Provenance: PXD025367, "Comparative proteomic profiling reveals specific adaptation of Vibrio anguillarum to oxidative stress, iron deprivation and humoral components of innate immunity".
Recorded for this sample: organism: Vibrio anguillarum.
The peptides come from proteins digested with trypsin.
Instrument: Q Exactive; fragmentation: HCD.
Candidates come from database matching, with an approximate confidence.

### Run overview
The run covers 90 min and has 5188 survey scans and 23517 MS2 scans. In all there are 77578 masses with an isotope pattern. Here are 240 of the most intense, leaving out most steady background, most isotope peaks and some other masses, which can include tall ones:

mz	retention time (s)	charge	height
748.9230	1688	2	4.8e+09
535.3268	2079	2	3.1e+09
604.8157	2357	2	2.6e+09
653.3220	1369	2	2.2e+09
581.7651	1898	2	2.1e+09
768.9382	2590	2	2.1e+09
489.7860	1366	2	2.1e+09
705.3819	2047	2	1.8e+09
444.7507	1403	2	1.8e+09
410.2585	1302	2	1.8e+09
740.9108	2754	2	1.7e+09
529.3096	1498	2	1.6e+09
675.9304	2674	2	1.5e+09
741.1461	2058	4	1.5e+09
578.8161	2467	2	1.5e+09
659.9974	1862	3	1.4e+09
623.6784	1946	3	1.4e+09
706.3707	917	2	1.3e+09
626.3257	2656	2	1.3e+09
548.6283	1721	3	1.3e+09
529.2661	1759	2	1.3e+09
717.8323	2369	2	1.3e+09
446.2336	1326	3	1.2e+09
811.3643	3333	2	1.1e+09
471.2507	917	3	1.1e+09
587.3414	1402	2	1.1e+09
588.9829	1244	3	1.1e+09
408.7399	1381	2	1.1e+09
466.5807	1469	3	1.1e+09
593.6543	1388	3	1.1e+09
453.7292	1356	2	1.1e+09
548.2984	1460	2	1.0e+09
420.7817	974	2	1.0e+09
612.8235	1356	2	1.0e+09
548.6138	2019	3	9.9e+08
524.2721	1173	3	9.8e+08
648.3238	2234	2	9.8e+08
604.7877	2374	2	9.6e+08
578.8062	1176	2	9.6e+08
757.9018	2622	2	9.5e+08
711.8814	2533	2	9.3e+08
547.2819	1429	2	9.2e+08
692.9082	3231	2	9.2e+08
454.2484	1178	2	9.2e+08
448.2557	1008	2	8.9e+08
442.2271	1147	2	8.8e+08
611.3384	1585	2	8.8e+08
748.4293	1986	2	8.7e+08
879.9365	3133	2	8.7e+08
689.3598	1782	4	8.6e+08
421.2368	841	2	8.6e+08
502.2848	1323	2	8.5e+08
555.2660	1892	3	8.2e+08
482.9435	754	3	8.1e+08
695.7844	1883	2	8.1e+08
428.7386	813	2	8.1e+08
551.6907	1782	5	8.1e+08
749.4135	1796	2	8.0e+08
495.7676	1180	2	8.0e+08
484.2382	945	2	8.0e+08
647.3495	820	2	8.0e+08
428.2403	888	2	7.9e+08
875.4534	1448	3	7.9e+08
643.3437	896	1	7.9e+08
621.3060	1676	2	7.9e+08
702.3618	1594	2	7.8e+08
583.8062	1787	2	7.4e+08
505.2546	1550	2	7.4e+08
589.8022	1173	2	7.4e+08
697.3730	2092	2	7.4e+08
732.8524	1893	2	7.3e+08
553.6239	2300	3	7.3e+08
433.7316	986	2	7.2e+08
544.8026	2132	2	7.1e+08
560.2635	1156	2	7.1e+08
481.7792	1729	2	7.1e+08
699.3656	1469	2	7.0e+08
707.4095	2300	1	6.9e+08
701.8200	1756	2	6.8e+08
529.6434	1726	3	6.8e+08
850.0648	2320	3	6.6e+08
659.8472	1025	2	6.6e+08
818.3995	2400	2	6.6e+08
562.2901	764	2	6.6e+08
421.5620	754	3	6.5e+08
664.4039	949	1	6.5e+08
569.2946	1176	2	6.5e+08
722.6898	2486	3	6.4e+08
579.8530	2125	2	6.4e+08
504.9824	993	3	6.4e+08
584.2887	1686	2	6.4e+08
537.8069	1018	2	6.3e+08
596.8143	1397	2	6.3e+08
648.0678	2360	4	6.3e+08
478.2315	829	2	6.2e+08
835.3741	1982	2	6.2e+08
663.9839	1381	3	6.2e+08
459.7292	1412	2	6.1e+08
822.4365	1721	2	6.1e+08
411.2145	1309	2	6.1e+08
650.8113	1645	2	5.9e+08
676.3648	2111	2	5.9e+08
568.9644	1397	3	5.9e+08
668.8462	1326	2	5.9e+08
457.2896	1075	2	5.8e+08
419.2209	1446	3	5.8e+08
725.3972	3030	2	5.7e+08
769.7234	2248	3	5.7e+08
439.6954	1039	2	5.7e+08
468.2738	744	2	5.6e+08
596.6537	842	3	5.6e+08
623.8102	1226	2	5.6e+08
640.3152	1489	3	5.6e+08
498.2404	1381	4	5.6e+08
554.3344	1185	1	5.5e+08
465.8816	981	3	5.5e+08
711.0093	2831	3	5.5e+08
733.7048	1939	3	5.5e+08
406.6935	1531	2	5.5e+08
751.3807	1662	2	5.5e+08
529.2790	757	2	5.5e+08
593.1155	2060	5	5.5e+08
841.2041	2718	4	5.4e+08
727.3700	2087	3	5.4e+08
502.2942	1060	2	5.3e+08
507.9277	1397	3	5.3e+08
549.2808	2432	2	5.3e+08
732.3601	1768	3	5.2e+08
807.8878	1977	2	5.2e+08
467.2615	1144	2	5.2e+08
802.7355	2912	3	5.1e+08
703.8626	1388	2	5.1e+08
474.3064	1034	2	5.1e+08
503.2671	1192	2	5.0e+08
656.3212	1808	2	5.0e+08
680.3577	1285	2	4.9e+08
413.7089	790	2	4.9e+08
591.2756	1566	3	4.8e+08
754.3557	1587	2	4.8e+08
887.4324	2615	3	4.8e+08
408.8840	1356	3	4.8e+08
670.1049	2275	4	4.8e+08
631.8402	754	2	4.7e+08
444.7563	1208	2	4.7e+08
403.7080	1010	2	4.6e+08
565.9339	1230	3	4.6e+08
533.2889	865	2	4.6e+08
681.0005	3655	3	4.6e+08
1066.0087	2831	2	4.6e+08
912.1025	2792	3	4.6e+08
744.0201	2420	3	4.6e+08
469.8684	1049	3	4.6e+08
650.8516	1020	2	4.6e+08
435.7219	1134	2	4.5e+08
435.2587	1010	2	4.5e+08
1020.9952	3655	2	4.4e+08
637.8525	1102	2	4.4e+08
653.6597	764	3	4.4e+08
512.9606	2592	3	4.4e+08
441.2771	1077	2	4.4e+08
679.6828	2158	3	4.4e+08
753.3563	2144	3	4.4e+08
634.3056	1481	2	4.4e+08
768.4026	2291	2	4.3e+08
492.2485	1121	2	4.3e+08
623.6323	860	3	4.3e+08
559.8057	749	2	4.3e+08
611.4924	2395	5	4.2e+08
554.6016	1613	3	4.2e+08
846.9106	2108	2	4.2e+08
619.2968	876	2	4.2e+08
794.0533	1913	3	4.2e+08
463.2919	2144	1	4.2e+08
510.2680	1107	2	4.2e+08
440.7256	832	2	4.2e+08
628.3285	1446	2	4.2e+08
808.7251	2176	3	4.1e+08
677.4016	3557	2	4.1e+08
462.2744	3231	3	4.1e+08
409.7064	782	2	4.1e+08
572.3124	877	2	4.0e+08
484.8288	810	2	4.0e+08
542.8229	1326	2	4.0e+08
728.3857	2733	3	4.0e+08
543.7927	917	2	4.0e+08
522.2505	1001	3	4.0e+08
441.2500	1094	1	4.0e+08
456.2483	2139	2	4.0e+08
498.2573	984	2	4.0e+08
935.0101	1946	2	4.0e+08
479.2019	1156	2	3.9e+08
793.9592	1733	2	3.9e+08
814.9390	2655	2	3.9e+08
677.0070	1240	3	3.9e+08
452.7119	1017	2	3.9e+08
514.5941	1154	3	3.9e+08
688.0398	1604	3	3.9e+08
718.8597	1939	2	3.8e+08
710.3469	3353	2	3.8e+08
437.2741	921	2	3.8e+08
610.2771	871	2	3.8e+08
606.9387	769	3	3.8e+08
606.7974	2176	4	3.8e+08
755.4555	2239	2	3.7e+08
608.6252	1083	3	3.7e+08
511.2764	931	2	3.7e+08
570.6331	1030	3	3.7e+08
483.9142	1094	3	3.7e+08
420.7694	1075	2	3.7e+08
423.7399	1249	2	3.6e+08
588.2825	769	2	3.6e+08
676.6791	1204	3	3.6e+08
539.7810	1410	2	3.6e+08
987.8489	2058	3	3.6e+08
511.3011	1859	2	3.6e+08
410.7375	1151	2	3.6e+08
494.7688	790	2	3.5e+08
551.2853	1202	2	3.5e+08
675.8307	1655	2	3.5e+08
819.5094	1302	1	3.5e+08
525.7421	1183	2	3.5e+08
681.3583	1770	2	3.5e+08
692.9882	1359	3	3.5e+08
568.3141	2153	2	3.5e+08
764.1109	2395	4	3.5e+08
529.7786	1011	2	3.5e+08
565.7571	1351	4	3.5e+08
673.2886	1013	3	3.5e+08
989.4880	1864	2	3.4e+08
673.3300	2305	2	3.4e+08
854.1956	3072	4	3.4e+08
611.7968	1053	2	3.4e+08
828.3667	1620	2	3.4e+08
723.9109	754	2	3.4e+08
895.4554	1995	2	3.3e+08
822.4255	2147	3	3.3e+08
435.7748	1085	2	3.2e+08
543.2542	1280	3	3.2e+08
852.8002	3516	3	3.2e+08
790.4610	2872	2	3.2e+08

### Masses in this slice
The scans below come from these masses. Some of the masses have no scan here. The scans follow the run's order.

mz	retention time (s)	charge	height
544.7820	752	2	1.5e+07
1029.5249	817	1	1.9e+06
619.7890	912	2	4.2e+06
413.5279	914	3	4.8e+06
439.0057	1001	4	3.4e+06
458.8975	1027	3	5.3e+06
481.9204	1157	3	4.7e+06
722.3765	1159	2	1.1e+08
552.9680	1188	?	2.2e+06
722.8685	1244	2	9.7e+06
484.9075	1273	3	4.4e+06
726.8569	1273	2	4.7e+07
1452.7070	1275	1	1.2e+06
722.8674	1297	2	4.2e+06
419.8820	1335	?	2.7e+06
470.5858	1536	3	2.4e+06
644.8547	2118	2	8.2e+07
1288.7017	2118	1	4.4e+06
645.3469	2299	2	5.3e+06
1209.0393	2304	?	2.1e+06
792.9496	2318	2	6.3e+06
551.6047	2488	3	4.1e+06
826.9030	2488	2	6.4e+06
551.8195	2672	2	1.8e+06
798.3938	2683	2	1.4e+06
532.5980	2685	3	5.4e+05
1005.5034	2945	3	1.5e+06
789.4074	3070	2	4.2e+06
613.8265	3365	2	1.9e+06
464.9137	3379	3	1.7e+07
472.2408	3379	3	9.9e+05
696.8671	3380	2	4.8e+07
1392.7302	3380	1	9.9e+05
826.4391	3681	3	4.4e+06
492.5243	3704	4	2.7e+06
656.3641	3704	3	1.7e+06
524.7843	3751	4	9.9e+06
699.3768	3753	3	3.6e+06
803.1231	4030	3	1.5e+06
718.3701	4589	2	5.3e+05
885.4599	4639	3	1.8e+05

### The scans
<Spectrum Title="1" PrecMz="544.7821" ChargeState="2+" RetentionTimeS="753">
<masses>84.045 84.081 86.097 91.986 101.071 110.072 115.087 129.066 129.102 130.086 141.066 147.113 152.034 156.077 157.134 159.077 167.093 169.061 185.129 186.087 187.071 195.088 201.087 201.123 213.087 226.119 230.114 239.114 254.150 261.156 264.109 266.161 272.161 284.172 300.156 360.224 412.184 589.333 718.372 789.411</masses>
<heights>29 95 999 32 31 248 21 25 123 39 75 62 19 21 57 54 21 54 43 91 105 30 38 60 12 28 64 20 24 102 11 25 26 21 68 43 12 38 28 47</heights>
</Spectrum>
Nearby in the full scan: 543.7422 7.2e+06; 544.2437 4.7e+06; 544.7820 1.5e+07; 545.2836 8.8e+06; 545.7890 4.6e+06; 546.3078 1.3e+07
Ions assigned: 147.11 -> y1, 261.16 -> y2, 360.22 -> y3, 589.33 -> y5, 718.37 -> y6, 789.41 -> y7, 187.07 -> b2, 300.16 -> b3, 129.10 -> y1-H2O, 130.09 -> y1-NH3, 169.06 -> b2-H2O, 159.08 -> a2, 272.16 -> a3, 157.13 -> int IA-CO, 185.13 -> int IA, 201.09 -> int AE, 230.11 -> int TQ, 84.05 -> immonium E-H2O, 84.08 -> immonium K-NH3, 86.10 -> immonium L/I, 101.07 -> immonium Q
Suggested sequence: ADIAETQVNK
Probability correct: 0.99

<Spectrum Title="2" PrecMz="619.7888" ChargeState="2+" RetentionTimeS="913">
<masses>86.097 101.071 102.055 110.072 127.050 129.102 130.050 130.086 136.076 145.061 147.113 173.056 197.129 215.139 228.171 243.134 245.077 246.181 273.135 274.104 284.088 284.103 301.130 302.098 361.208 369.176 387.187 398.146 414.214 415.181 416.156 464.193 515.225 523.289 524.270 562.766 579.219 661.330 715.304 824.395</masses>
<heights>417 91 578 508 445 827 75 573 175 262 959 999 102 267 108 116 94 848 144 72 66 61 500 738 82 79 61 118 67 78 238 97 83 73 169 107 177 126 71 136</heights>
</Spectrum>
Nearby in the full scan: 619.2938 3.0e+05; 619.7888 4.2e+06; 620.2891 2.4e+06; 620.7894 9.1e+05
Ions assigned: 147.11 -> y1, 246.18 -> y2, 361.21 -> y3, 524.27 -> y4, 661.33 -> y5, 824.40 -> y6, 173.06 -> b2, 302.10 -> b3, 415.18 -> b4, 715.30 -> b6, 129.10 -> y1-H2O, 130.09 -> y1-NH3, 228.17 -> y2-H2O, 284.09 -> b3-H2O, 145.06 -> a2, 274.10 -> a3, 387.19 -> a4, 215.14 -> int EI-CO, 243.13 -> int EI, 245.08 -> int DE, 273.14 -> int YH-CO, 301.13 -> int YH, 414.21 -> int IYH, 416.16 -> int HYN[+0.9840], 464.19 -> int YHY, 515.23 -> int HYN[+0.9840]V, 579.22 -> int YHYN[+0.9840], 86.10 -> immonium L/I, 102.06 -> immonium E, 110.07 -> immonium H, 136.08 -> immonium Y
Suggested sequence: GDEIYHYN[+0.9840]VK
Probability correct: 0.99

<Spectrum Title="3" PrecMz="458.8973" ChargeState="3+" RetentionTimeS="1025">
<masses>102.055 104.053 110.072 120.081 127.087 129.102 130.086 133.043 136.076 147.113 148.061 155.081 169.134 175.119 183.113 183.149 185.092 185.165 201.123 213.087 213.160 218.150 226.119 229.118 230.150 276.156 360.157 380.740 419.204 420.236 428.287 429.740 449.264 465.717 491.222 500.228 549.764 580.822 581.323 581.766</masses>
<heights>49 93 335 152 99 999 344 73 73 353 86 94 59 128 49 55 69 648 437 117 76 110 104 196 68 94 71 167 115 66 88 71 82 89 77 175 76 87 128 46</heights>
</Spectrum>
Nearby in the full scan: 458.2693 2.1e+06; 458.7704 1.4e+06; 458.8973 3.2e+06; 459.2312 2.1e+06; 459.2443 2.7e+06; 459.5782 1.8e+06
Ions assigned: 148.06 -> y1, 276.16 -> y2, 581.77 -> y10^2, 213.16 -> b2, 549.76 -> y10-CH4SO^2, 185.17 -> a2, 360.16 -> int DLM, 102.06 -> immonium E, 104.05 -> immonium M, 110.07 -> immonium H
Suggested sequence: VIDLMAHM[+15.9949]ATKE
Probability correct: 0.50
Runners-up: VIDLM[+15.9949]AHMATKE (0.40)

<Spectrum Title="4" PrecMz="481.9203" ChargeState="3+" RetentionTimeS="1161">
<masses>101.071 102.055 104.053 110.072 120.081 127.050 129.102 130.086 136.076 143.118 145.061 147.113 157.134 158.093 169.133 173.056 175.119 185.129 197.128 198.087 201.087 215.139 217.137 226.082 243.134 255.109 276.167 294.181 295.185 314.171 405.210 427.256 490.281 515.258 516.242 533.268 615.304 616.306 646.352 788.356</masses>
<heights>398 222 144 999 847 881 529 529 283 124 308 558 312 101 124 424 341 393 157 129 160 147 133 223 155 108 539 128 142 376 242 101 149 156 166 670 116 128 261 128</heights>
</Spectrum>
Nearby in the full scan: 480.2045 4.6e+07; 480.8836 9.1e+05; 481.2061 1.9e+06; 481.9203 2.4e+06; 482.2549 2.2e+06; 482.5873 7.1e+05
Ions assigned: 175.12 -> y1, 276.17 -> y2, 405.21 -> y3, 533.27 -> y4, 646.35 -> y5, 185.13 -> b2, 314.17 -> b3, 427.26 -> b4, 158.09 -> y1-NH3, 515.26 -> y4-H2O, 516.24 -> y4-NH3, 157.13 -> a2, 101.07 -> immonium Q, 102.06 -> immonium E
Suggested sequence: IAELENQLQETR
Probability correct: 0.99

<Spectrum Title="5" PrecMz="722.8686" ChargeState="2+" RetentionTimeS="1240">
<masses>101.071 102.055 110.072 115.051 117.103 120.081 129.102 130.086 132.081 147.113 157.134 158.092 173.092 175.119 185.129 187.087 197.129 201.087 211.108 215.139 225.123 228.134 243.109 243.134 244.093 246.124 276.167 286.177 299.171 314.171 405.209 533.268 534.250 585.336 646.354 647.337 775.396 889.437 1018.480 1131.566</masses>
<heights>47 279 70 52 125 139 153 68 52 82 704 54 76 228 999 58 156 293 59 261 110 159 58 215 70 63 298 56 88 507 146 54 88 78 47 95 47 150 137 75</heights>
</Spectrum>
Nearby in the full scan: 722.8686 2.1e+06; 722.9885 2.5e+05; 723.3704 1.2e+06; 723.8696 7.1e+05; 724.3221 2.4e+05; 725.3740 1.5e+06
Compared with scan 4, the neutral mass is about 0.98 Da heavier. Recurring here: scan 4's b2, b3, y1, y2 and y3. Shifted by that mass: that scan's y4 to 534.25, y5 to 647.34.
Ions assigned: 175.12 -> y1, 276.17 -> y2, 405.21 -> y3, 534.25 -> y4, 647.34 -> y5, 775.40 -> y6, 889.44 -> y7, 1018.48 -> y8, 1131.57 -> y9, 185.13 -> b2, 314.17 -> b3, 158.09 -> y1-NH3, 157.13 -> a2, 286.18 -> a3, 173.09 -> int AE-CO, 201.09 -> int AE, 215.14 -> int EL-CO, 225.12 -> int EL-H2O, 243.11 -> int NQ, 243.13 -> int EL, 244.09 -> int EN, 101.07 -> immonium Q, 102.06 -> immonium E
Suggested sequence: IAELENQLQ[+0.9840]ETR
Probability correct: 0.50
Runners-up: IAELENQ[+0.9840]LQETR (0.45)

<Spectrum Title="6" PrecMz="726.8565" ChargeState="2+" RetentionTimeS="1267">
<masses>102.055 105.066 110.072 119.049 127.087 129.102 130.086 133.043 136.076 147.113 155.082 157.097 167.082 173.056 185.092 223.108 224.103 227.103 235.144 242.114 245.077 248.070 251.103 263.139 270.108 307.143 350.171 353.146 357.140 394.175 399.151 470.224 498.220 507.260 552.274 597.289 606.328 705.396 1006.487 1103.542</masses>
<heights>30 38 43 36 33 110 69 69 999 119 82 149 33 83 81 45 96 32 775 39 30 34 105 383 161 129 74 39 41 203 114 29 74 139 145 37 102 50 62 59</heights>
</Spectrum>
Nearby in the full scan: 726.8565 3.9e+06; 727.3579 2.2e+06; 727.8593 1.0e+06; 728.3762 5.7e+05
Ions assigned: 147.11 -> y1, 307.14 -> y2, 394.18 -> y3, 507.26 -> y4, 606.33 -> y5, 705.40 -> y6, 1006.49 -> y9, 1103.54 -> y10, 552.27 -> y10^2, 263.14 -> b2, 350.17 -> b3, 129.10 -> y1-H2O, 130.09 -> y1-NH3, 235.14 -> a2, 127.09 -> int PG-CO, 155.08 -> int PG, 157.10 -> int SP-CO, 167.08 -> int SP-H2O, 173.06 -> int GD, 185.09 -> int SP, 223.11 -> int YS-CO, 224.10 -> int SPG-H2O, 242.11 -> int SPG, 245.08 -> int DE, 248.07 -> int SC[+57.0215], 251.10 -> int YS, 270.11 -> int PGD, 357.14 -> int SPGD, 399.15 -> int PGDE, 498.22 -> int PGDEV, 597.29 -> int PGDEVV, 102.06 -> immonium E, 133.04 -> immonium C(cam), 136.08 -> immonium Y
Suggested sequence: VYSPGDEVVLSC[+57.0215]K
Probability correct: 0.99

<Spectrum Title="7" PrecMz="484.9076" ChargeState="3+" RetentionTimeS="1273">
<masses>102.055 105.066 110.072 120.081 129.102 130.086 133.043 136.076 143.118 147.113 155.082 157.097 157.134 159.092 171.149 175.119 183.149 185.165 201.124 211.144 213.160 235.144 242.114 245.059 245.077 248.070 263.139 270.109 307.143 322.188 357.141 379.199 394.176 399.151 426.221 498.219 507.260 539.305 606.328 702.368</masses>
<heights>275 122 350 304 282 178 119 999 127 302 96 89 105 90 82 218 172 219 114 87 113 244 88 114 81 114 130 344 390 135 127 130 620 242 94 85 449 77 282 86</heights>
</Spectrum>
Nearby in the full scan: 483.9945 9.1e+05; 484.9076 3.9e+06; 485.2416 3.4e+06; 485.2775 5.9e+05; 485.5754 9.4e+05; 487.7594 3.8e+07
Same neutral mass as scan 6, in a different charge state and at about the same time. Recurring here: that scan's b2, y1, y2, y3, y4 and y5.
Ions assigned: 147.11 -> y1, 307.14 -> y2, 394.18 -> y3, 507.26 -> y4, 606.33 -> y5, 263.14 -> b2, 129.10 -> y1-H2O, 130.09 -> y1-NH3, 235.14 -> a2, 155.08 -> int PG, 185.17 -> int VL-CO, 201.12 -> int LS, 213.16 -> int VL, 242.11 -> int SPG, 245.08 -> int DE, 248.07 -> int SC[+57.0215], 270.11 -> int PGD, 357.14 -> int SPGD, 399.15 -> int PGDE, 498.22 -> int PGDEV, 102.06 -> immonium E, 133.04 -> immonium C(cam), 136.08 -> immonium Y
Suggested sequence: VYSPGDEVVLSC[+57.0215]K
Probability correct: 0.99

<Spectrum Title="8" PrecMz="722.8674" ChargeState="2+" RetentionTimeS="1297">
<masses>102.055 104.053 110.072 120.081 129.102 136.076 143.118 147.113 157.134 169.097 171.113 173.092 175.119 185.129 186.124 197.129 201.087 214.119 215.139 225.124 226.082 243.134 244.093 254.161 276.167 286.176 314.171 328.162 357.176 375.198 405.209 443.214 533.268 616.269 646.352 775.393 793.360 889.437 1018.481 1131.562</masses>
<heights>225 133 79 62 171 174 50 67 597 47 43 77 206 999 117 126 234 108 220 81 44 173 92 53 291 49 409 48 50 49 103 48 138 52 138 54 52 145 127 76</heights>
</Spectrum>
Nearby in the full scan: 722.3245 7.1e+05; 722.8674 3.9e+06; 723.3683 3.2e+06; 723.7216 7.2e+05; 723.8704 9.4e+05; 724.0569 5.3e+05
Compared with scan 4, the neutral mass is about 0.98 Da heavier. The peaks in common include scan 4's b2, b3, y1, y2, y3, y4 and y5.
Ions assigned: 175.12 -> y1, 276.17 -> y2, 405.21 -> y3, 533.27 -> y4, 646.35 -> y5, 775.39 -> y6, 889.44 -> y7, 1018.48 -> y8, 1131.56 -> y9, 185.13 -> b2, 314.17 -> b3, 157.13 -> a2, 286.18 -> a3, 173.09 -> int AE-CO, 201.09 -> int AE, 215.14 -> int EL-CO, 225.12 -> int EL-H2O, 226.08 -> int EN-H2O, 243.13 -> int EL, 244.09 -> int EN, 357.18 -> int LEN, 443.21 -> int AELE, 102.06 -> immonium E
Suggested sequence: IAELENQ[+0.9840]LQETR
Probability correct: 0.95

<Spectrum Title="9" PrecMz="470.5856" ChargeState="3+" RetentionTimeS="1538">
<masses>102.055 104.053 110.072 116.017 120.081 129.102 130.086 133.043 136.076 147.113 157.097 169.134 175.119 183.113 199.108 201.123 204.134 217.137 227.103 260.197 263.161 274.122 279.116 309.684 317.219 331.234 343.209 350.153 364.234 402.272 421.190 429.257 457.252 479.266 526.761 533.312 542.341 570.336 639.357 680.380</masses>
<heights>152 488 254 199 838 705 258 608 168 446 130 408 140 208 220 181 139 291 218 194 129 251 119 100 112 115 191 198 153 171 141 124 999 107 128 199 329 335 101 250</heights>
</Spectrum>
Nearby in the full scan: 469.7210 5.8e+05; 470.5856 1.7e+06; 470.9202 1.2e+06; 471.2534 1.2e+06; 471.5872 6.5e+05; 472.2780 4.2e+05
Ions assigned: 147.11 -> y1, 260.20 -> y2, 331.23 -> y3, 402.27 -> y4, 533.31 -> y5, 680.38 -> y6, 343.21 -> b3, 457.25 -> b4, 570.34 -> b5, 129.10 -> y1-H2O, 130.09 -> y1-NH3, 429.26 -> a4, 542.34 -> a5, 274.12 -> int LC[+57.0215], 279.12 -> int FM, 350.15 -> int FMA, 421.19 -> int LC[+57.0215]F, 104.05 -> immonium M, 120.08 -> immonium F, 133.04 -> immonium C(cam)
Suggested sequence: RSVNLC[+57.0215]FMAAIK
Probability correct: 0.99

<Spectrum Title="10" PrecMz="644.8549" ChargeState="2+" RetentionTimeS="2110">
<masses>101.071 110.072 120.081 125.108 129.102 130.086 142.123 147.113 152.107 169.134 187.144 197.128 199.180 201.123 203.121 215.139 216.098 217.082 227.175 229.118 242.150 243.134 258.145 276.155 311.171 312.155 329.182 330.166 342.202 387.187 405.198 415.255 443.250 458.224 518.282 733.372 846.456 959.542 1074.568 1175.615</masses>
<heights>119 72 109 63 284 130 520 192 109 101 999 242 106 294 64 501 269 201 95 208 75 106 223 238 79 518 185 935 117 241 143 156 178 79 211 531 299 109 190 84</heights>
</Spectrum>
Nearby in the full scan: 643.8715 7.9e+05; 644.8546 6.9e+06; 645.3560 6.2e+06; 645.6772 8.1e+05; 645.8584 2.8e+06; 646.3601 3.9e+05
Ions assigned: 147.11 -> y1, 276.16 -> y2, 405.20 -> y3, 518.28 -> y4, 733.37 -> y6, 846.46 -> y7, 959.54 -> y8, 1074.57 -> y9, 1175.62 -> y10, 215.14 -> b2, 330.17 -> b3, 443.25 -> b4, 129.10 -> y1-H2O, 130.09 -> y1-NH3, 258.15 -> y2-H2O, 387.19 -> y3-H2O, 197.13 -> b2-H2O, 312.16 -> b3-H2O, 187.14 -> a2, 415.26 -> a4, 199.18 -> int LL-CO, 201.12 -> int LS, 216.10 -> int SQ, 217.08 -> int TD, 227.18 -> int LL, 229.12 -> int DL, 242.15 -> int QL, 243.13 -> int LE, 311.17 -> int LSQ-H2O, 329.18 -> int LSQ, 342.20 -> int DLL, 458.22 -> int SQLE, 101.07 -> immonium Q
Suggested sequence: ITDLLSQLEEK
Probability correct: 0.99

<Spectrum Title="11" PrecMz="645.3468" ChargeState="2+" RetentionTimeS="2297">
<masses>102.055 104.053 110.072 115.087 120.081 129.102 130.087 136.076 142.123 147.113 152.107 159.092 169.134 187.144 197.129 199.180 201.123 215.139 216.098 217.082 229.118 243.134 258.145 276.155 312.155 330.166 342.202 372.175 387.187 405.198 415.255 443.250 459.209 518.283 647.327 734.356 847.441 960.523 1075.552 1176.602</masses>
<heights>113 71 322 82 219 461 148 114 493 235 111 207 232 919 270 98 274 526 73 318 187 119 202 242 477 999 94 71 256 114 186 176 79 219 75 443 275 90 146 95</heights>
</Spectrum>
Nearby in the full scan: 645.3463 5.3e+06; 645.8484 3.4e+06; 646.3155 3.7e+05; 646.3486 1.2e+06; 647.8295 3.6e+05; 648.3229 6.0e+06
Relative to scan 10, this peptide measures about 0.98 Da heavier. Shared peaks include scan 10's b2, b3, b4, y1, y2, y3 and y4. Shifted by that mass: scan 10's y6 to 734.36, y7 to 847.44, y8 to 960.52, y9 to 1075.55, y10 to 1176.60.
Ions assigned: 147.11 -> y1, 276.16 -> y2, 405.20 -> y3, 518.28 -> y4, 647.33 -> y5, 734.36 -> y6, 847.44 -> y7, 960.52 -> y8, 1075.55 -> y9, 1176.60 -> y10, 215.14 -> b2, 330.17 -> b3, 443.25 -> b4, 129.10 -> y1-H2O, 130.09 -> y1-NH3, 258.15 -> y2-H2O, 387.19 -> y3-H2O, 197.13 -> b2-H2O, 312.16 -> b3-H2O, 187.14 -> a2, 415.26 -> a4, 201.12 -> int LS, 217.08 -> int TD, 229.12 -> int DL, 243.13 -> int Q[+0.9840]L, 342.20 -> int DLL, 372.18 -> int Q[+0.9840]LE, 459.21 -> int SQ[+0.9840]LE, 102.06 -> immonium E
Suggested sequence: ITDLLSQ[+0.9840]LEEK
Probability correct: 0.99

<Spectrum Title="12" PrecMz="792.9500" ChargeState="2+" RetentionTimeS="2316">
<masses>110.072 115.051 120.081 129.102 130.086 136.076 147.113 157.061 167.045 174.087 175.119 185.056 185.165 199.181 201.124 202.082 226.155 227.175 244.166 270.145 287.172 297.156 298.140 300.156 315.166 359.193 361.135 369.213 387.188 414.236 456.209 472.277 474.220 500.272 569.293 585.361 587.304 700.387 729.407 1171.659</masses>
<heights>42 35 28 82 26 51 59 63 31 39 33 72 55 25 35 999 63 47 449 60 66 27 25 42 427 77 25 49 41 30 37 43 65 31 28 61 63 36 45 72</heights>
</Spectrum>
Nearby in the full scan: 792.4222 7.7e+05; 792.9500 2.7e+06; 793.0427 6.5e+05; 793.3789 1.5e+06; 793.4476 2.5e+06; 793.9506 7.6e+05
Ions assigned: 147.11 -> y1, 244.17 -> y2, 359.19 -> y3, 472.28 -> y4, 585.36 -> y5, 1171.66 -> y11, 202.08 -> b2, 315.17 -> b3, 414.24 -> b4, 129.10 -> y1-H2O, 130.09 -> y1-NH3, 226.16 -> y2-H2O, 185.06 -> b2-NH3, 297.16 -> b3-H2O, 298.14 -> b3-NH3, 174.09 -> a2, 287.17 -> a3, 199.18 -> int LI-CO, 227.18 -> int LI, 300.16 -> int GEL, 361.14 -> int SSGE, 387.19 -> int SGEL
Suggested sequence: SNLVSSGELILIDPK
Probability correct: 0.99

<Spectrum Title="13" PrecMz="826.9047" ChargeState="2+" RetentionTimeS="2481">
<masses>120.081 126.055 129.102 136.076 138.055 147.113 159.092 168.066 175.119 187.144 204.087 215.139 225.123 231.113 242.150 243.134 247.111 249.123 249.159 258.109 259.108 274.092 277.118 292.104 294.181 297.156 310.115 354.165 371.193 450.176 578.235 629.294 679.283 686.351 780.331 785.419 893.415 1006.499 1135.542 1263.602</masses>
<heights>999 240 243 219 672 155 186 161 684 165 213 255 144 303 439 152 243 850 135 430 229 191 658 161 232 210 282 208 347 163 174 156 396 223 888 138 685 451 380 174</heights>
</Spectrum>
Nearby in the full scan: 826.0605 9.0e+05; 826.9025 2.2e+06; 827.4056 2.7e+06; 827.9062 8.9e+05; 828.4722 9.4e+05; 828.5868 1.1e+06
Ions assigned: 175.12 -> y1, 450.18 -> y3, 578.24 -> y4, 679.28 -> y5, 780.33 -> y6, 893.42 -> y7, 1006.50 -> y8, 1135.54 -> y9, 1263.60 -> y10, 277.12 -> b2, 259.11 -> b2-H2O, 629.29 -> b5-H2O, 249.12 -> a2, 187.14 -> int LT-CO, 215.14 -> int LT, 225.12 -> int EL-H2O, 242.15 -> int LQ, 243.13 -> int EL, 258.11 -> int QE, 371.19 -> int LQE, 120.08 -> immonium F
Suggested sequence: EFLQELLTTQC[+57.0215]DR
Probability correct: 0.99

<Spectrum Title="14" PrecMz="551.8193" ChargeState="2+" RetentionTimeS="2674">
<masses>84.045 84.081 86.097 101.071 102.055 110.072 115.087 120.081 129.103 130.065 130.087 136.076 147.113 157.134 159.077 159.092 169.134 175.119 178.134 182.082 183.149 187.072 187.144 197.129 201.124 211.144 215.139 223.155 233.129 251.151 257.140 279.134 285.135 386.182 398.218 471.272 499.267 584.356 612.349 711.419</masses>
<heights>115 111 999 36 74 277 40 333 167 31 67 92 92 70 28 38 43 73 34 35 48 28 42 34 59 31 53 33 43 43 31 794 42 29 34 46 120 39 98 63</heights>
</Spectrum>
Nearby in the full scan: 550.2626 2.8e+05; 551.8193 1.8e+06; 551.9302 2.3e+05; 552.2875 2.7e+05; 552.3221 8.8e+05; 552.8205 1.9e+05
Ions assigned: 182.08 -> y1, 279.13 -> y2, 215.14 -> b2, 499.27 -> b4, 612.35 -> b5, 711.42 -> b6, 197.13 -> b2-H2O, 187.14 -> a2, 471.27 -> a4, 584.36 -> a5, 183.15 -> int LP-CO, 211.14 -> int LP, 223.16 -> int HI-CO, 251.15 -> int HI, 257.14 -> int FH-CO, 285.14 -> int FH, 386.18 -> int TFH, 398.22 -> int FHI, 86.10 -> immonium L/I, 110.07 -> immonium H, 120.08 -> immonium F, 136.08 -> immonium Y
Suggested sequence: LTFHIVLPY
Probability correct: 0.99

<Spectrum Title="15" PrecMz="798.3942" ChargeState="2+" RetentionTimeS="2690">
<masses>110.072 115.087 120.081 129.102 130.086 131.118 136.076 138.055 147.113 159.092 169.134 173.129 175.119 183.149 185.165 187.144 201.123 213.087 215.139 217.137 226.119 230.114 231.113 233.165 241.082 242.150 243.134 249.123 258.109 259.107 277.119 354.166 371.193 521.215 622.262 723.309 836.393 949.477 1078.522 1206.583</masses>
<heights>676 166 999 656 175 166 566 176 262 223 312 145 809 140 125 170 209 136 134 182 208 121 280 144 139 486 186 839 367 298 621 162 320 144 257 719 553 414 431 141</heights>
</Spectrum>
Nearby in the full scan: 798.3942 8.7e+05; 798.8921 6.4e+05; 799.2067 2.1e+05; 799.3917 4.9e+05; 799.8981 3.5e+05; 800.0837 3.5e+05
Compared with scan 13, this peptide measures about 57.02 Da lighter. The peaks in common include that scan's b2 and y1. Moved by the same mass: that scan's y4 to 521.22, y5 to 622.26, y6 to 723.31, y7 to 836.39, y8 to 949.48.
Ions assigned: 175.12 -> y1, 521.22 -> y4, 622.26 -> y5, 723.31 -> y6, 836.39 -> y7, 949.48 -> y8, 1078.52 -> y9, 1206.58 -> y10, 277.12 -> b2, 259.11 -> b2-H2O, 249.12 -> a2, 187.14 -> int LT-CO, 215.14 -> int LT, 230.11 -> int TQ, 242.15 -> int LQ, 243.13 -> int EL, 258.11 -> int QE, 371.19 -> int LQE, 120.08 -> immonium F
Suggested sequence: EFLQELLTTQCDR
Probability correct: 0.99

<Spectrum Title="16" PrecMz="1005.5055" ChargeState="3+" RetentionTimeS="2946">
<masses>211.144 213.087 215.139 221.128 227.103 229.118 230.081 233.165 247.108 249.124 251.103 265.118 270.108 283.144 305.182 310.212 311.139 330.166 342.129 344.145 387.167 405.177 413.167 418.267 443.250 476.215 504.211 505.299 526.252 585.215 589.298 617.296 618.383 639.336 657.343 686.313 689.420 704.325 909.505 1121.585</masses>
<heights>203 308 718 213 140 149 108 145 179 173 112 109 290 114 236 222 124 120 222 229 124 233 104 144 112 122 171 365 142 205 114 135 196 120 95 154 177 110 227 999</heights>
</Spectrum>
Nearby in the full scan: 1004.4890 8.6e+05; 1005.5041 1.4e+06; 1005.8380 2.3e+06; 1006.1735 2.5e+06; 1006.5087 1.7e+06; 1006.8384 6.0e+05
Ions assigned: 305.18 -> y3, 418.27 -> y4, 505.30 -> y5, 618.38 -> y6, 689.42 -> y7, 909.51 -> y9, 1121.59 -> y11, 215.14 -> b2, 443.25 -> b4, 657.34 -> b6, 310.21 -> b3-H2O, 639.34 -> b6-H2O, 211.14 -> int IP, 213.09 -> int PD, 221.13 -> int TF-CO, 227.10 -> int PE, 229.12 -> int ID, 247.11 -> int YT-H2O, 249.12 -> int TF, 265.12 -> int YT, 270.11 -> int PDG, 330.17 -> int TID, 342.13 -> int PED, 344.15 -> int IDD, 413.17 -> int PEDA, 504.21 -> int PDGYA, 585.22 -> int PEDAGD, 617.30 -> int PDGYAL
Suggested sequence: LTIDDVKPEDAGDYTFIPDGYALSLSAK
Probability correct: 0.90

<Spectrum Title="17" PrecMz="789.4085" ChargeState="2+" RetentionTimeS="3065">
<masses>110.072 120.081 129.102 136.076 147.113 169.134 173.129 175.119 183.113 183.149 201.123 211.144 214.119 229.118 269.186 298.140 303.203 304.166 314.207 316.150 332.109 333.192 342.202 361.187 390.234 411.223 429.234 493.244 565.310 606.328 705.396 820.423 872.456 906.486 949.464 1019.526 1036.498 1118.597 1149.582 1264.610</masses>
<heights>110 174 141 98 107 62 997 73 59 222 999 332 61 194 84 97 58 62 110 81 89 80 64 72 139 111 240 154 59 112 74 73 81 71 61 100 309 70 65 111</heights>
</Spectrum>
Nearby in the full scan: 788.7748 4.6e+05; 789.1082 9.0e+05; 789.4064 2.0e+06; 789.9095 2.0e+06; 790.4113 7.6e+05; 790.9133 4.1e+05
Ions assigned: 147.11 -> y1, 303.20 -> y3, 390.23 -> y4, 493.24 -> y5, 606.33 -> y6, 705.40 -> y7, 820.42 -> y8, 949.46 -> y9, 1036.50 -> y10, 1149.58 -> y11, 1264.61 -> y12, 201.12 -> b2, 314.21 -> b3, 429.23 -> b4, 129.10 -> y1-H2O, 183.11 -> b2-H2O, 411.22 -> b4-H2O, 173.13 -> a2, 229.12 -> int ID, 298.14 -> int DIS-H2O, 316.15 -> int DIS, 332.11 -> int SED, 342.20 -> int LID
Suggested sequence: SLIDISEDVLCSGVK
Probability correct: 0.99

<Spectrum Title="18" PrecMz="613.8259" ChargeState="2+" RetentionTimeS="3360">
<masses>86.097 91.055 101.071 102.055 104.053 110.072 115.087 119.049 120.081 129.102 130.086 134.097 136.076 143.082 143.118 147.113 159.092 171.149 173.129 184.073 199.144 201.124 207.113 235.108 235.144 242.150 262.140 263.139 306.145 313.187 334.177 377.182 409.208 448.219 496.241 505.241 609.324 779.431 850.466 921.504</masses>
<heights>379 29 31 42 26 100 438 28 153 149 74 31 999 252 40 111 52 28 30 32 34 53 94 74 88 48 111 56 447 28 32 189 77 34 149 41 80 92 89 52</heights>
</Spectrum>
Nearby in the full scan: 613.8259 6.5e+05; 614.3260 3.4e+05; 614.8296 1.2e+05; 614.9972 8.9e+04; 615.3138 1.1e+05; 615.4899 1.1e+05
Ions assigned: 147.11 -> y1, 262.14 -> y2, 409.21 -> y3, 496.24 -> y4, 609.32 -> y5, 779.43 -> y7, 850.47 -> y8, 921.50 -> y9, 143.08 -> b1, 306.15 -> b2, 377.18 -> b3, 448.22 -> b4, 505.24 -> b5, 129.10 -> y1-H2O, 130.09 -> y1-NH3, 115.09 -> a1, 173.13 -> int LS-CO, 201.12 -> int LS, 207.11 -> int YA-CO, 235.11 -> int YA, 242.15 -> int AGI, 313.19 -> int AAGI, 86.10 -> immonium L/I, 120.08 -> immonium F, 136.08 -> immonium Y
Suggested sequence: [+43.0058]-VYAAGILSFDK
Probability correct: 0.90

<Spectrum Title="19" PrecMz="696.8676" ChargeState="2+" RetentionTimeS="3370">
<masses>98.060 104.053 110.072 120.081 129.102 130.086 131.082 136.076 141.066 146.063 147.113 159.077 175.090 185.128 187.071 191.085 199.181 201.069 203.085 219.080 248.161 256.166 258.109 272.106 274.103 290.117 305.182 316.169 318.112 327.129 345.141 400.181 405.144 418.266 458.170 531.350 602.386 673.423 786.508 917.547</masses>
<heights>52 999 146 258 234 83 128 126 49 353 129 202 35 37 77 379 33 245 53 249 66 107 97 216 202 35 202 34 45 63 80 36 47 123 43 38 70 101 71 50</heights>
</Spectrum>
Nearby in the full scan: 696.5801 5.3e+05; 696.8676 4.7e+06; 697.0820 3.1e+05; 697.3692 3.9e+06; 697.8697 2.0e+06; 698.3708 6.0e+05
Ions assigned: 147.11 -> y1, 248.16 -> y2, 305.18 -> y3, 418.27 -> y4, 531.35 -> y5, 602.39 -> y6, 673.42 -> y7, 786.51 -> y8, 917.55 -> y9, 219.08 -> b2, 290.12 -> b3, 405.14 -> b4, 129.10 -> y1-H2O, 130.09 -> y1-NH3, 201.07 -> b2-H2O, 272.11 -> b3-H2O, 458.17 -> b5-H2O, 191.09 -> a2, 131.08 -> int SA-CO, 141.07 -> int SA-H2O, 159.08 -> int SA, 175.09 -> int AM-CO, 185.13 -> int LA, 187.07 -> int AD, 203.09 -> int AM, 256.17 -> int LAA, 258.11 -> int ADA, 274.10 -> int SAD, 316.17 -> int AML, 318.11 -> int DAM, 345.14 -> int SADA, 104.05 -> immonium M
Suggested sequence: MSADAMLAALLGTK
Probability correct: 0.99

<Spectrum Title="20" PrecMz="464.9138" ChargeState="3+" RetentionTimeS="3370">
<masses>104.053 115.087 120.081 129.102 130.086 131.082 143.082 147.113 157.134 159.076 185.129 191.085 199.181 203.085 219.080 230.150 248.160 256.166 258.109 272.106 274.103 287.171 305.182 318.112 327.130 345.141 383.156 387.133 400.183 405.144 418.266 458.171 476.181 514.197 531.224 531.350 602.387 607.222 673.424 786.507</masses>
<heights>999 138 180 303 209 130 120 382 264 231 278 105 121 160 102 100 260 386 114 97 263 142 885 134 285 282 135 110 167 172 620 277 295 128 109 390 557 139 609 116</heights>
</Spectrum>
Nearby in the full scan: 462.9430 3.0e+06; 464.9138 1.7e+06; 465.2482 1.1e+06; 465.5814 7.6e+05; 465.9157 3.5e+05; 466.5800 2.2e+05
The same neutral mass as scan 19, at another charge and at about the same time. The peaks in common include scan 19's y1, y2, y3, y4, y5, y6, y7 and y8.
Ions assigned: 147.11 -> y1, 248.16 -> y2, 305.18 -> y3, 418.27 -> y4, 531.35 -> y5, 602.39 -> y6, 673.42 -> y7, 786.51 -> y8, 219.08 -> b2, 405.14 -> b4, 476.18 -> b5, 607.22 -> b6, 129.10 -> y1-H2O, 130.09 -> y1-NH3, 230.15 -> y2-H2O, 287.17 -> y3-H2O, 272.11 -> b3-H2O, 387.13 -> b4-H2O, 458.17 -> b5-H2O, 191.09 -> a2, 115.09 -> int AA-CO, 131.08 -> int SA-CO, 143.08 -> int AA, 157.13 -> int LA-CO, 159.08 -> int SA, 185.13 -> int LA, 203.09 -> int AM, 256.17 -> int LAA, 258.11 -> int ADA, 274.10 -> int SAD, 318.11 -> int DAM, 345.14 -> int SADA, 104.05 -> immonium M
Suggested sequence: MSADAMLAALLGTK
Probability correct: 0.99

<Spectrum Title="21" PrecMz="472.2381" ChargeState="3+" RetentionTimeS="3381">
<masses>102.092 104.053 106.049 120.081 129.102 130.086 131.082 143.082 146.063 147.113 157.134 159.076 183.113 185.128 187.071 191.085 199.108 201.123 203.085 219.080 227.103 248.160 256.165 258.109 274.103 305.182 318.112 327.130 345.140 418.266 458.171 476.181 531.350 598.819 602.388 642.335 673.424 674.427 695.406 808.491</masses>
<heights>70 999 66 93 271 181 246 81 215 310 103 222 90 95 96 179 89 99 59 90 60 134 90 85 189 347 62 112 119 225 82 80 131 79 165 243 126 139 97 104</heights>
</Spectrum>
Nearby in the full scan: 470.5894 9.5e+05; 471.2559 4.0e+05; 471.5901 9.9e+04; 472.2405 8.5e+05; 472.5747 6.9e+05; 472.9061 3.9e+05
Ions assigned: none made
Suggested sequence: no peptide assigned

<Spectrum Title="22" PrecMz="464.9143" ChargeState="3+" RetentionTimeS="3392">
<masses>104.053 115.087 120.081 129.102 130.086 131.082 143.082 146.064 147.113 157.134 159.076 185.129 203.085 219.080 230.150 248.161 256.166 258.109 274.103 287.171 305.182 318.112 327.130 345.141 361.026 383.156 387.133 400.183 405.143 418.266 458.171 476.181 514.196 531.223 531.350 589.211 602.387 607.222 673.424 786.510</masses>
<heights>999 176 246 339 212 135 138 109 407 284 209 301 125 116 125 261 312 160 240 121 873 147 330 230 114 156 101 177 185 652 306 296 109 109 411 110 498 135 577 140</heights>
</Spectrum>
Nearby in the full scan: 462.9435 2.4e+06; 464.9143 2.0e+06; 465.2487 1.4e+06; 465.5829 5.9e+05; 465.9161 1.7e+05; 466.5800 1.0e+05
Same neutral mass as scan 19, at another charge and at about the same time. The peaks in common include that scan's y1, y2, y3, y4, y5, y6, y7 and y8.
Ions assigned: 147.11 -> y1, 248.16 -> y2, 305.18 -> y3, 418.27 -> y4, 531.35 -> y5, 602.39 -> y6, 673.42 -> y7, 786.51 -> y8, 219.08 -> b2, 405.14 -> b4, 476.18 -> b5, 607.22 -> b6, 129.10 -> y1-H2O, 130.09 -> y1-NH3, 230.15 -> y2-H2O, 287.17 -> y3-H2O, 387.13 -> b4-H2O, 458.17 -> b5-H2O, 589.21 -> b6-H2O, 115.09 -> int AA-CO, 131.08 -> int SA-CO, 143.08 -> int AA, 157.13 -> int LA-CO, 159.08 -> int SA, 185.13 -> int LA, 203.09 -> int AM, 256.17 -> int LAA, 258.11 -> int ADA, 274.10 -> int SAD, 318.11 -> int DAM, 345.14 -> int SADA, 104.05 -> immonium M
Suggested sequence: MSADAMLAALLGTK
Probability correct: 0.99

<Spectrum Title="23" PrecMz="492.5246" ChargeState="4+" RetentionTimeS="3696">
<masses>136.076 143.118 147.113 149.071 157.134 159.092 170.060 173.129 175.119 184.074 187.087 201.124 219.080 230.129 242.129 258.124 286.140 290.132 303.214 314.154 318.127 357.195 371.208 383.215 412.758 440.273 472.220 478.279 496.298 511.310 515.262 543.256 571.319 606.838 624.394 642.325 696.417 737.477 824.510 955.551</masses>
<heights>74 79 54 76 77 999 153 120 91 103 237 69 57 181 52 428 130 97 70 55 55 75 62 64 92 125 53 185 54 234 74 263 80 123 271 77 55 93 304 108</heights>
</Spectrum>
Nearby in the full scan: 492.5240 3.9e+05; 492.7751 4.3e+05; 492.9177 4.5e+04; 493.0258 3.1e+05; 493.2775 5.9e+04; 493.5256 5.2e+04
Ions assigned: 147.11 -> y1, 303.21 -> y2, 440.27 -> y3, 511.31 -> y4, 624.39 -> y5, 737.48 -> y6, 824.51 -> y7, 412.76 -> y7^2, 955.55 -> y8, 478.28 -> y8^2, 571.32 -> y9^2, 606.84 -> y10^2, 286.14 -> b3, 472.22 -> b4, 543.26 -> b5, 642.33 -> b6, 515.26 -> a5, 173.13 -> int SI-CO, 201.12 -> int SI, 219.08 -> int MS, 230.13 -> int WA-CO, 258.12 -> int WA, 290.13 -> int WM-CO, 318.13 -> int WM, 371.21 -> int LWA, 159.09 -> immonium W
Suggested sequence: DGLWAVLAWMSILAHRK
Probability correct: 0.99

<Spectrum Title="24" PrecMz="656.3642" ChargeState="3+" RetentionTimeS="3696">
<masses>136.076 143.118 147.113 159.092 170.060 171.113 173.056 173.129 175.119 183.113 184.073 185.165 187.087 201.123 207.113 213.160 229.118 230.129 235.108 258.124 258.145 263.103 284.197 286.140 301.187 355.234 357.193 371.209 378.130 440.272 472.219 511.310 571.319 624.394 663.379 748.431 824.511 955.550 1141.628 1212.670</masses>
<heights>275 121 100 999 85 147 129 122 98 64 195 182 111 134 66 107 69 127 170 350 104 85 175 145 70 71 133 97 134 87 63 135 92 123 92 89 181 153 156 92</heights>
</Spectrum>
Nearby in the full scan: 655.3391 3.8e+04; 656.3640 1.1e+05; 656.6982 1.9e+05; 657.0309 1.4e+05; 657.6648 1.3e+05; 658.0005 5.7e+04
The same neutral mass as scan 23, in a different charge state and at about the same time. Recurring here: that scan's b4, y1, y3, y4, y5, y7, y8 and y9^2.
Ions assigned: 147.11 -> y1, 440.27 -> y3, 511.31 -> y4, 624.39 -> y5, 824.51 -> y7, 955.55 -> y8, 1141.63 -> y9, 571.32 -> y9^2, 1212.67 -> y10, 663.38 -> y11^2, 748.43 -> y13^2, 173.06 -> b2, 286.14 -> b3, 472.22 -> b4, 258.15 -> a3, 143.12 -> int GL-CO, 171.11 -> int GL, 173.13 -> int SI-CO, 183.11 -> int SI-H2O, 185.17 -> int VL-CO, 201.12 -> int SI, 213.16 -> int VL, 230.13 -> int WA-CO, 258.12 -> int WA, 284.20 -> int AVL, 355.23 -> int AVLA, 357.19 -> int GLW, 371.21 -> int LWA, 159.09 -> immonium W
Suggested sequence: DGLWAVLAWMSILAHRK
Probability correct: 0.99

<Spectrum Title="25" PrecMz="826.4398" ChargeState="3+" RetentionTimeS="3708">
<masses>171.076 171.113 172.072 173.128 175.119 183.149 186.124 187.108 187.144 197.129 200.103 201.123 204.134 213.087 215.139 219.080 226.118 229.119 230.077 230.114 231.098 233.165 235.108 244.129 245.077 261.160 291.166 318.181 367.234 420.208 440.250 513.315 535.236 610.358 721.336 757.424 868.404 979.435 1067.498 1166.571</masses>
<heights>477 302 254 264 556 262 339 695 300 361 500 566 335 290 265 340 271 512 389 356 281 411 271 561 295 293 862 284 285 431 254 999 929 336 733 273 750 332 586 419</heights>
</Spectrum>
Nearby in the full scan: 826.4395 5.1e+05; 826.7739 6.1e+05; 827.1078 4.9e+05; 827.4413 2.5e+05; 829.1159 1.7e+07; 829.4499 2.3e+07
Ions assigned: 204.13 -> y2, 291.17 -> y3, 420.21 -> y4, 535.24 -> y5, 721.34 -> y7, 868.40 -> y8, 1067.50 -> y10, 1166.57 -> y11, 244.13 -> b2, 440.25 -> b4, 610.36 -> b6, 757.42 -> b7, 186.12 -> y2-H2O, 187.11 -> y2-NH3, 979.44 -> y9-NH3, 226.12 -> b2-H2O, 171.11 -> int GL, 197.13 -> int PV, 200.10 -> int AQ, 201.12 -> int LD-CO, 213.09 -> int DP, 229.12 -> int LD, 230.08 -> int DN, 233.17 -> int LF-CO, 235.11 -> int FS, 245.08 -> int DE, 261.16 -> int LF, 318.18 -> int GLF, 367.23 -> int PVGL
Suggested sequence: KDPVGLFLLDNVVAQFSVDESGK
Probability correct: 0.99

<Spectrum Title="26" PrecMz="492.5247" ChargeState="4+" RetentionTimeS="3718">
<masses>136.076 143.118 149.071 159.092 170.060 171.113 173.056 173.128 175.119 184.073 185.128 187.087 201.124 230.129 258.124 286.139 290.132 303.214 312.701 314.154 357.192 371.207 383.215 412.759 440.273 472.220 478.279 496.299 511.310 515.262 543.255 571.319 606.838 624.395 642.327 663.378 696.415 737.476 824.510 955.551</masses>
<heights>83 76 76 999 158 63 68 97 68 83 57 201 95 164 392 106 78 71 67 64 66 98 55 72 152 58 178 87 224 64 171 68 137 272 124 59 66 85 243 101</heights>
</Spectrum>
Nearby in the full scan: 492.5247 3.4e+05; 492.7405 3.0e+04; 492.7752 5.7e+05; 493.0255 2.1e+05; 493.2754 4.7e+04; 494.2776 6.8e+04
Same precursor as scan 23 and at about the same time. Recurring here: that scan's y5, y6, y7, y7^2, y8, y8^2, y9^2 and y10^2.
Ions assigned: 303.21 -> y2, 440.27 -> y3, 511.31 -> y4, 624.40 -> y5, 312.70 -> y5^2, 737.48 -> y6, 824.51 -> y7, 412.76 -> y7^2, 955.55 -> y8, 478.28 -> y8^2, 571.32 -> y9^2, 606.84 -> y10^2, 663.38 -> y11^2, 173.06 -> b2, 286.14 -> b3, 472.22 -> b4, 543.26 -> b5, 642.33 -> b6, 515.26 -> a5, 143.12 -> int GL-CO, 171.11 -> int GL, 173.13 -> int SI-CO, 185.13 -> int LA, 201.12 -> int SI, 230.13 -> int WA-CO, 258.12 -> int WA, 357.19 -> int GLW, 371.21 -> int LWA, 159.09 -> immonium W
Suggested sequence: DGLWAVLAWMSILAHRK
Probability correct: 0.99

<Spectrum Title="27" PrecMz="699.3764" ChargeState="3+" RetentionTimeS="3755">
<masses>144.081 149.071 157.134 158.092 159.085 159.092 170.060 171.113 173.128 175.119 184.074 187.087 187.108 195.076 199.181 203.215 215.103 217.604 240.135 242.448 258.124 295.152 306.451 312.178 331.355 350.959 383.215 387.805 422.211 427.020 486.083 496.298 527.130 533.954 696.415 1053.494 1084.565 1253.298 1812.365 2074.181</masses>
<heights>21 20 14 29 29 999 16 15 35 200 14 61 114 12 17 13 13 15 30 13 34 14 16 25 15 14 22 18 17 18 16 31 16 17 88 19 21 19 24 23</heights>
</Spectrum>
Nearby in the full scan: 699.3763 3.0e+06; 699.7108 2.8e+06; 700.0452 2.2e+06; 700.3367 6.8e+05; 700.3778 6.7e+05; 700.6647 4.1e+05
Ions assigned: 175.12 -> y1, 312.18 -> y2, 383.22 -> y3, 496.30 -> y4, 696.42 -> y6, 1084.57 -> y9, 187.09 -> b3^2, 158.09 -> y1-NH3, 295.15 -> y2-NH3, 240.14 -> b2-H2O, 171.11 -> int GL, 258.12 -> int WA, 159.09 -> immonium W
Suggested sequence: EKDGLWAVLAWMSILAHR
Probability correct: 0.90

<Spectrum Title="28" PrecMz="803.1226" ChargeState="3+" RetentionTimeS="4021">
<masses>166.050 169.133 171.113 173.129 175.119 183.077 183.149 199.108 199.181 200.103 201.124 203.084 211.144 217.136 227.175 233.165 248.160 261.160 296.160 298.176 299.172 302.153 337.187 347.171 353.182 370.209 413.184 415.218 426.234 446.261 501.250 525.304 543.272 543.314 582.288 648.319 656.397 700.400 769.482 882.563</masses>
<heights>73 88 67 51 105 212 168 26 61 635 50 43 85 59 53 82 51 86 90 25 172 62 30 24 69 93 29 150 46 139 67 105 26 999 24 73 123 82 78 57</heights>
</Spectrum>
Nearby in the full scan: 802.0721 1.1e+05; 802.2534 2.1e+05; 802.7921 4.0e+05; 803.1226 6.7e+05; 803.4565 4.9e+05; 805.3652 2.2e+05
Ions assigned: none made
Suggested sequence: no peptide assigned

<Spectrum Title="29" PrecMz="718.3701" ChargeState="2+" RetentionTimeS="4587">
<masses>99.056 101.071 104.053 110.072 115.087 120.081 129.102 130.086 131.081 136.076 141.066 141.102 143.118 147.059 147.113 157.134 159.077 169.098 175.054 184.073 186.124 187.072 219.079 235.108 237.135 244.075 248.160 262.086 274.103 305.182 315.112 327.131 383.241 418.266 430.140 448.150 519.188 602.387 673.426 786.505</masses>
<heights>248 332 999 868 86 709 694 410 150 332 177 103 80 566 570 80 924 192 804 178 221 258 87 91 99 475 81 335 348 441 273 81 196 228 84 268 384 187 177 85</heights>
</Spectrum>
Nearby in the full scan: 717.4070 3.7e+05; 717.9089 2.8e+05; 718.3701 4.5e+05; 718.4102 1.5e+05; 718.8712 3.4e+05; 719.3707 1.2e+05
Compared with scan 22, this peptide measures about 43.00 Da heavier. The peaks in common include scan 22's y1, y2, y3, y4, y6, y7 and y8. Shifted by that mass: that scan's b2 to 262.09, b4 to 448.15, b5 to 519.19.
Ions assigned: 147.11 -> y1, 248.16 -> y2, 305.18 -> y3, 418.27 -> y4, 602.39 -> y6, 673.43 -> y7, 786.51 -> y8, 175.05 -> b1, 262.09 -> b2, 448.15 -> b4, 519.19 -> b5, 129.10 -> y1-H2O, 130.09 -> y1-NH3, 244.08 -> b2-H2O, 315.11 -> b3-H2O, 430.14 -> b4-H2O, 147.06 -> a1, 131.08 -> int SA-CO, 141.07 -> int SA-H2O, 159.08 -> int SA, 187.07 -> int AD, 274.10 -> int SAD, 104.05 -> immonium M
Suggested sequence: [+43.0058]-MSADAMLAALLGTK
Probability correct: 0.90

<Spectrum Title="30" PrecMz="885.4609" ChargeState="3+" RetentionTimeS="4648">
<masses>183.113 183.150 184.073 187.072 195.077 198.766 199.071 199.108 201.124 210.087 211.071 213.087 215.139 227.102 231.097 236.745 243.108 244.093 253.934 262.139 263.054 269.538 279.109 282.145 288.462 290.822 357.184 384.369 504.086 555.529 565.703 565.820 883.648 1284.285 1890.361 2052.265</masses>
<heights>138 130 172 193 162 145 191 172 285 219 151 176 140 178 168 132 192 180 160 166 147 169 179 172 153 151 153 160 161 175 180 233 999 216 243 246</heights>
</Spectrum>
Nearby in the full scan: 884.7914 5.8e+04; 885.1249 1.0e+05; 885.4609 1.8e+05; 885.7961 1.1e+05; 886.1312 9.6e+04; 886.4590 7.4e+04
Ions assigned: none made
Suggested sequence: unassigned

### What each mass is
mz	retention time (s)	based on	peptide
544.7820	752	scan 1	ADIAETQVNK
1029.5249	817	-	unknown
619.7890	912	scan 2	GDEIYHYN[+0.9840]VK
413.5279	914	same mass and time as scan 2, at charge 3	GDEIYHYN[+0.9840]VK
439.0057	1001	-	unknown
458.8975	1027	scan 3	VIDLMAHM[+15.9949]ATKE (site uncertain)
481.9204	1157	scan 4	IAELENQLQETR
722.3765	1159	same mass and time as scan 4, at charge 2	IAELENQLQETR
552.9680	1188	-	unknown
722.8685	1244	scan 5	IAELENQLQ[+0.9840]ETR (site uncertain)
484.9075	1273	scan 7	VYSPGDEVVLSC[+57.0215]K
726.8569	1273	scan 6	VYSPGDEVVLSC[+57.0215]K
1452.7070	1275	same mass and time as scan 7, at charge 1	VYSPGDEVVLSC[+57.0215]K
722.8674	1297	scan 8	IAELENQ[+0.9840]LQETR
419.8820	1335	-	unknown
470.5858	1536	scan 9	RSVNLC[+57.0215]FMAAIK
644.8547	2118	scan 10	ITDLLSQLEEK
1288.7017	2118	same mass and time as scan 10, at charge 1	ITDLLSQLEEK
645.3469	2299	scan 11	ITDLLSQ[+0.9840]LEEK
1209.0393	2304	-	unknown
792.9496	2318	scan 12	SNLVSSGELILIDPK
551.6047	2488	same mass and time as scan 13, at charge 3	EFLQELLTTQC[+57.0215]DR
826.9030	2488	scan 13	EFLQELLTTQC[+57.0215]DR
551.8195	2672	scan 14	LTFHIVLPY
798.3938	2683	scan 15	EFLQELLTTQCDR
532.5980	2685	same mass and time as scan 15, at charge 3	EFLQELLTTQCDR
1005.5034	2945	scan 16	LTIDDVKPEDAGDYTFIPDGYALSLSAK
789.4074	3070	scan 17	SLIDISEDVLCSGVK
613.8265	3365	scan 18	[+43.0058]-VYAAGILSFDK
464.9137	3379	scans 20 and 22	MSADAMLAALLGTK
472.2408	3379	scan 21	unknown
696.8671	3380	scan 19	MSADAMLAALLGTK
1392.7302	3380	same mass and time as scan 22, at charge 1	MSADAMLAALLGTK
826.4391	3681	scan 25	KDPVGLFLLDNVVAQFSVDESGK
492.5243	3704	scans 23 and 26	DGLWAVLAWMSILAHRK
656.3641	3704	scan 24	DGLWAVLAWMSILAHRK
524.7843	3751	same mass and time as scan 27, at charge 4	EKDGLWAVLAWMSILAHR
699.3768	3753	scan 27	EKDGLWAVLAWMSILAHR
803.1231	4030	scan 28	unknown
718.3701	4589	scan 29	[+43.0058]-MSADAMLAALLGTK
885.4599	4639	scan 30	unknown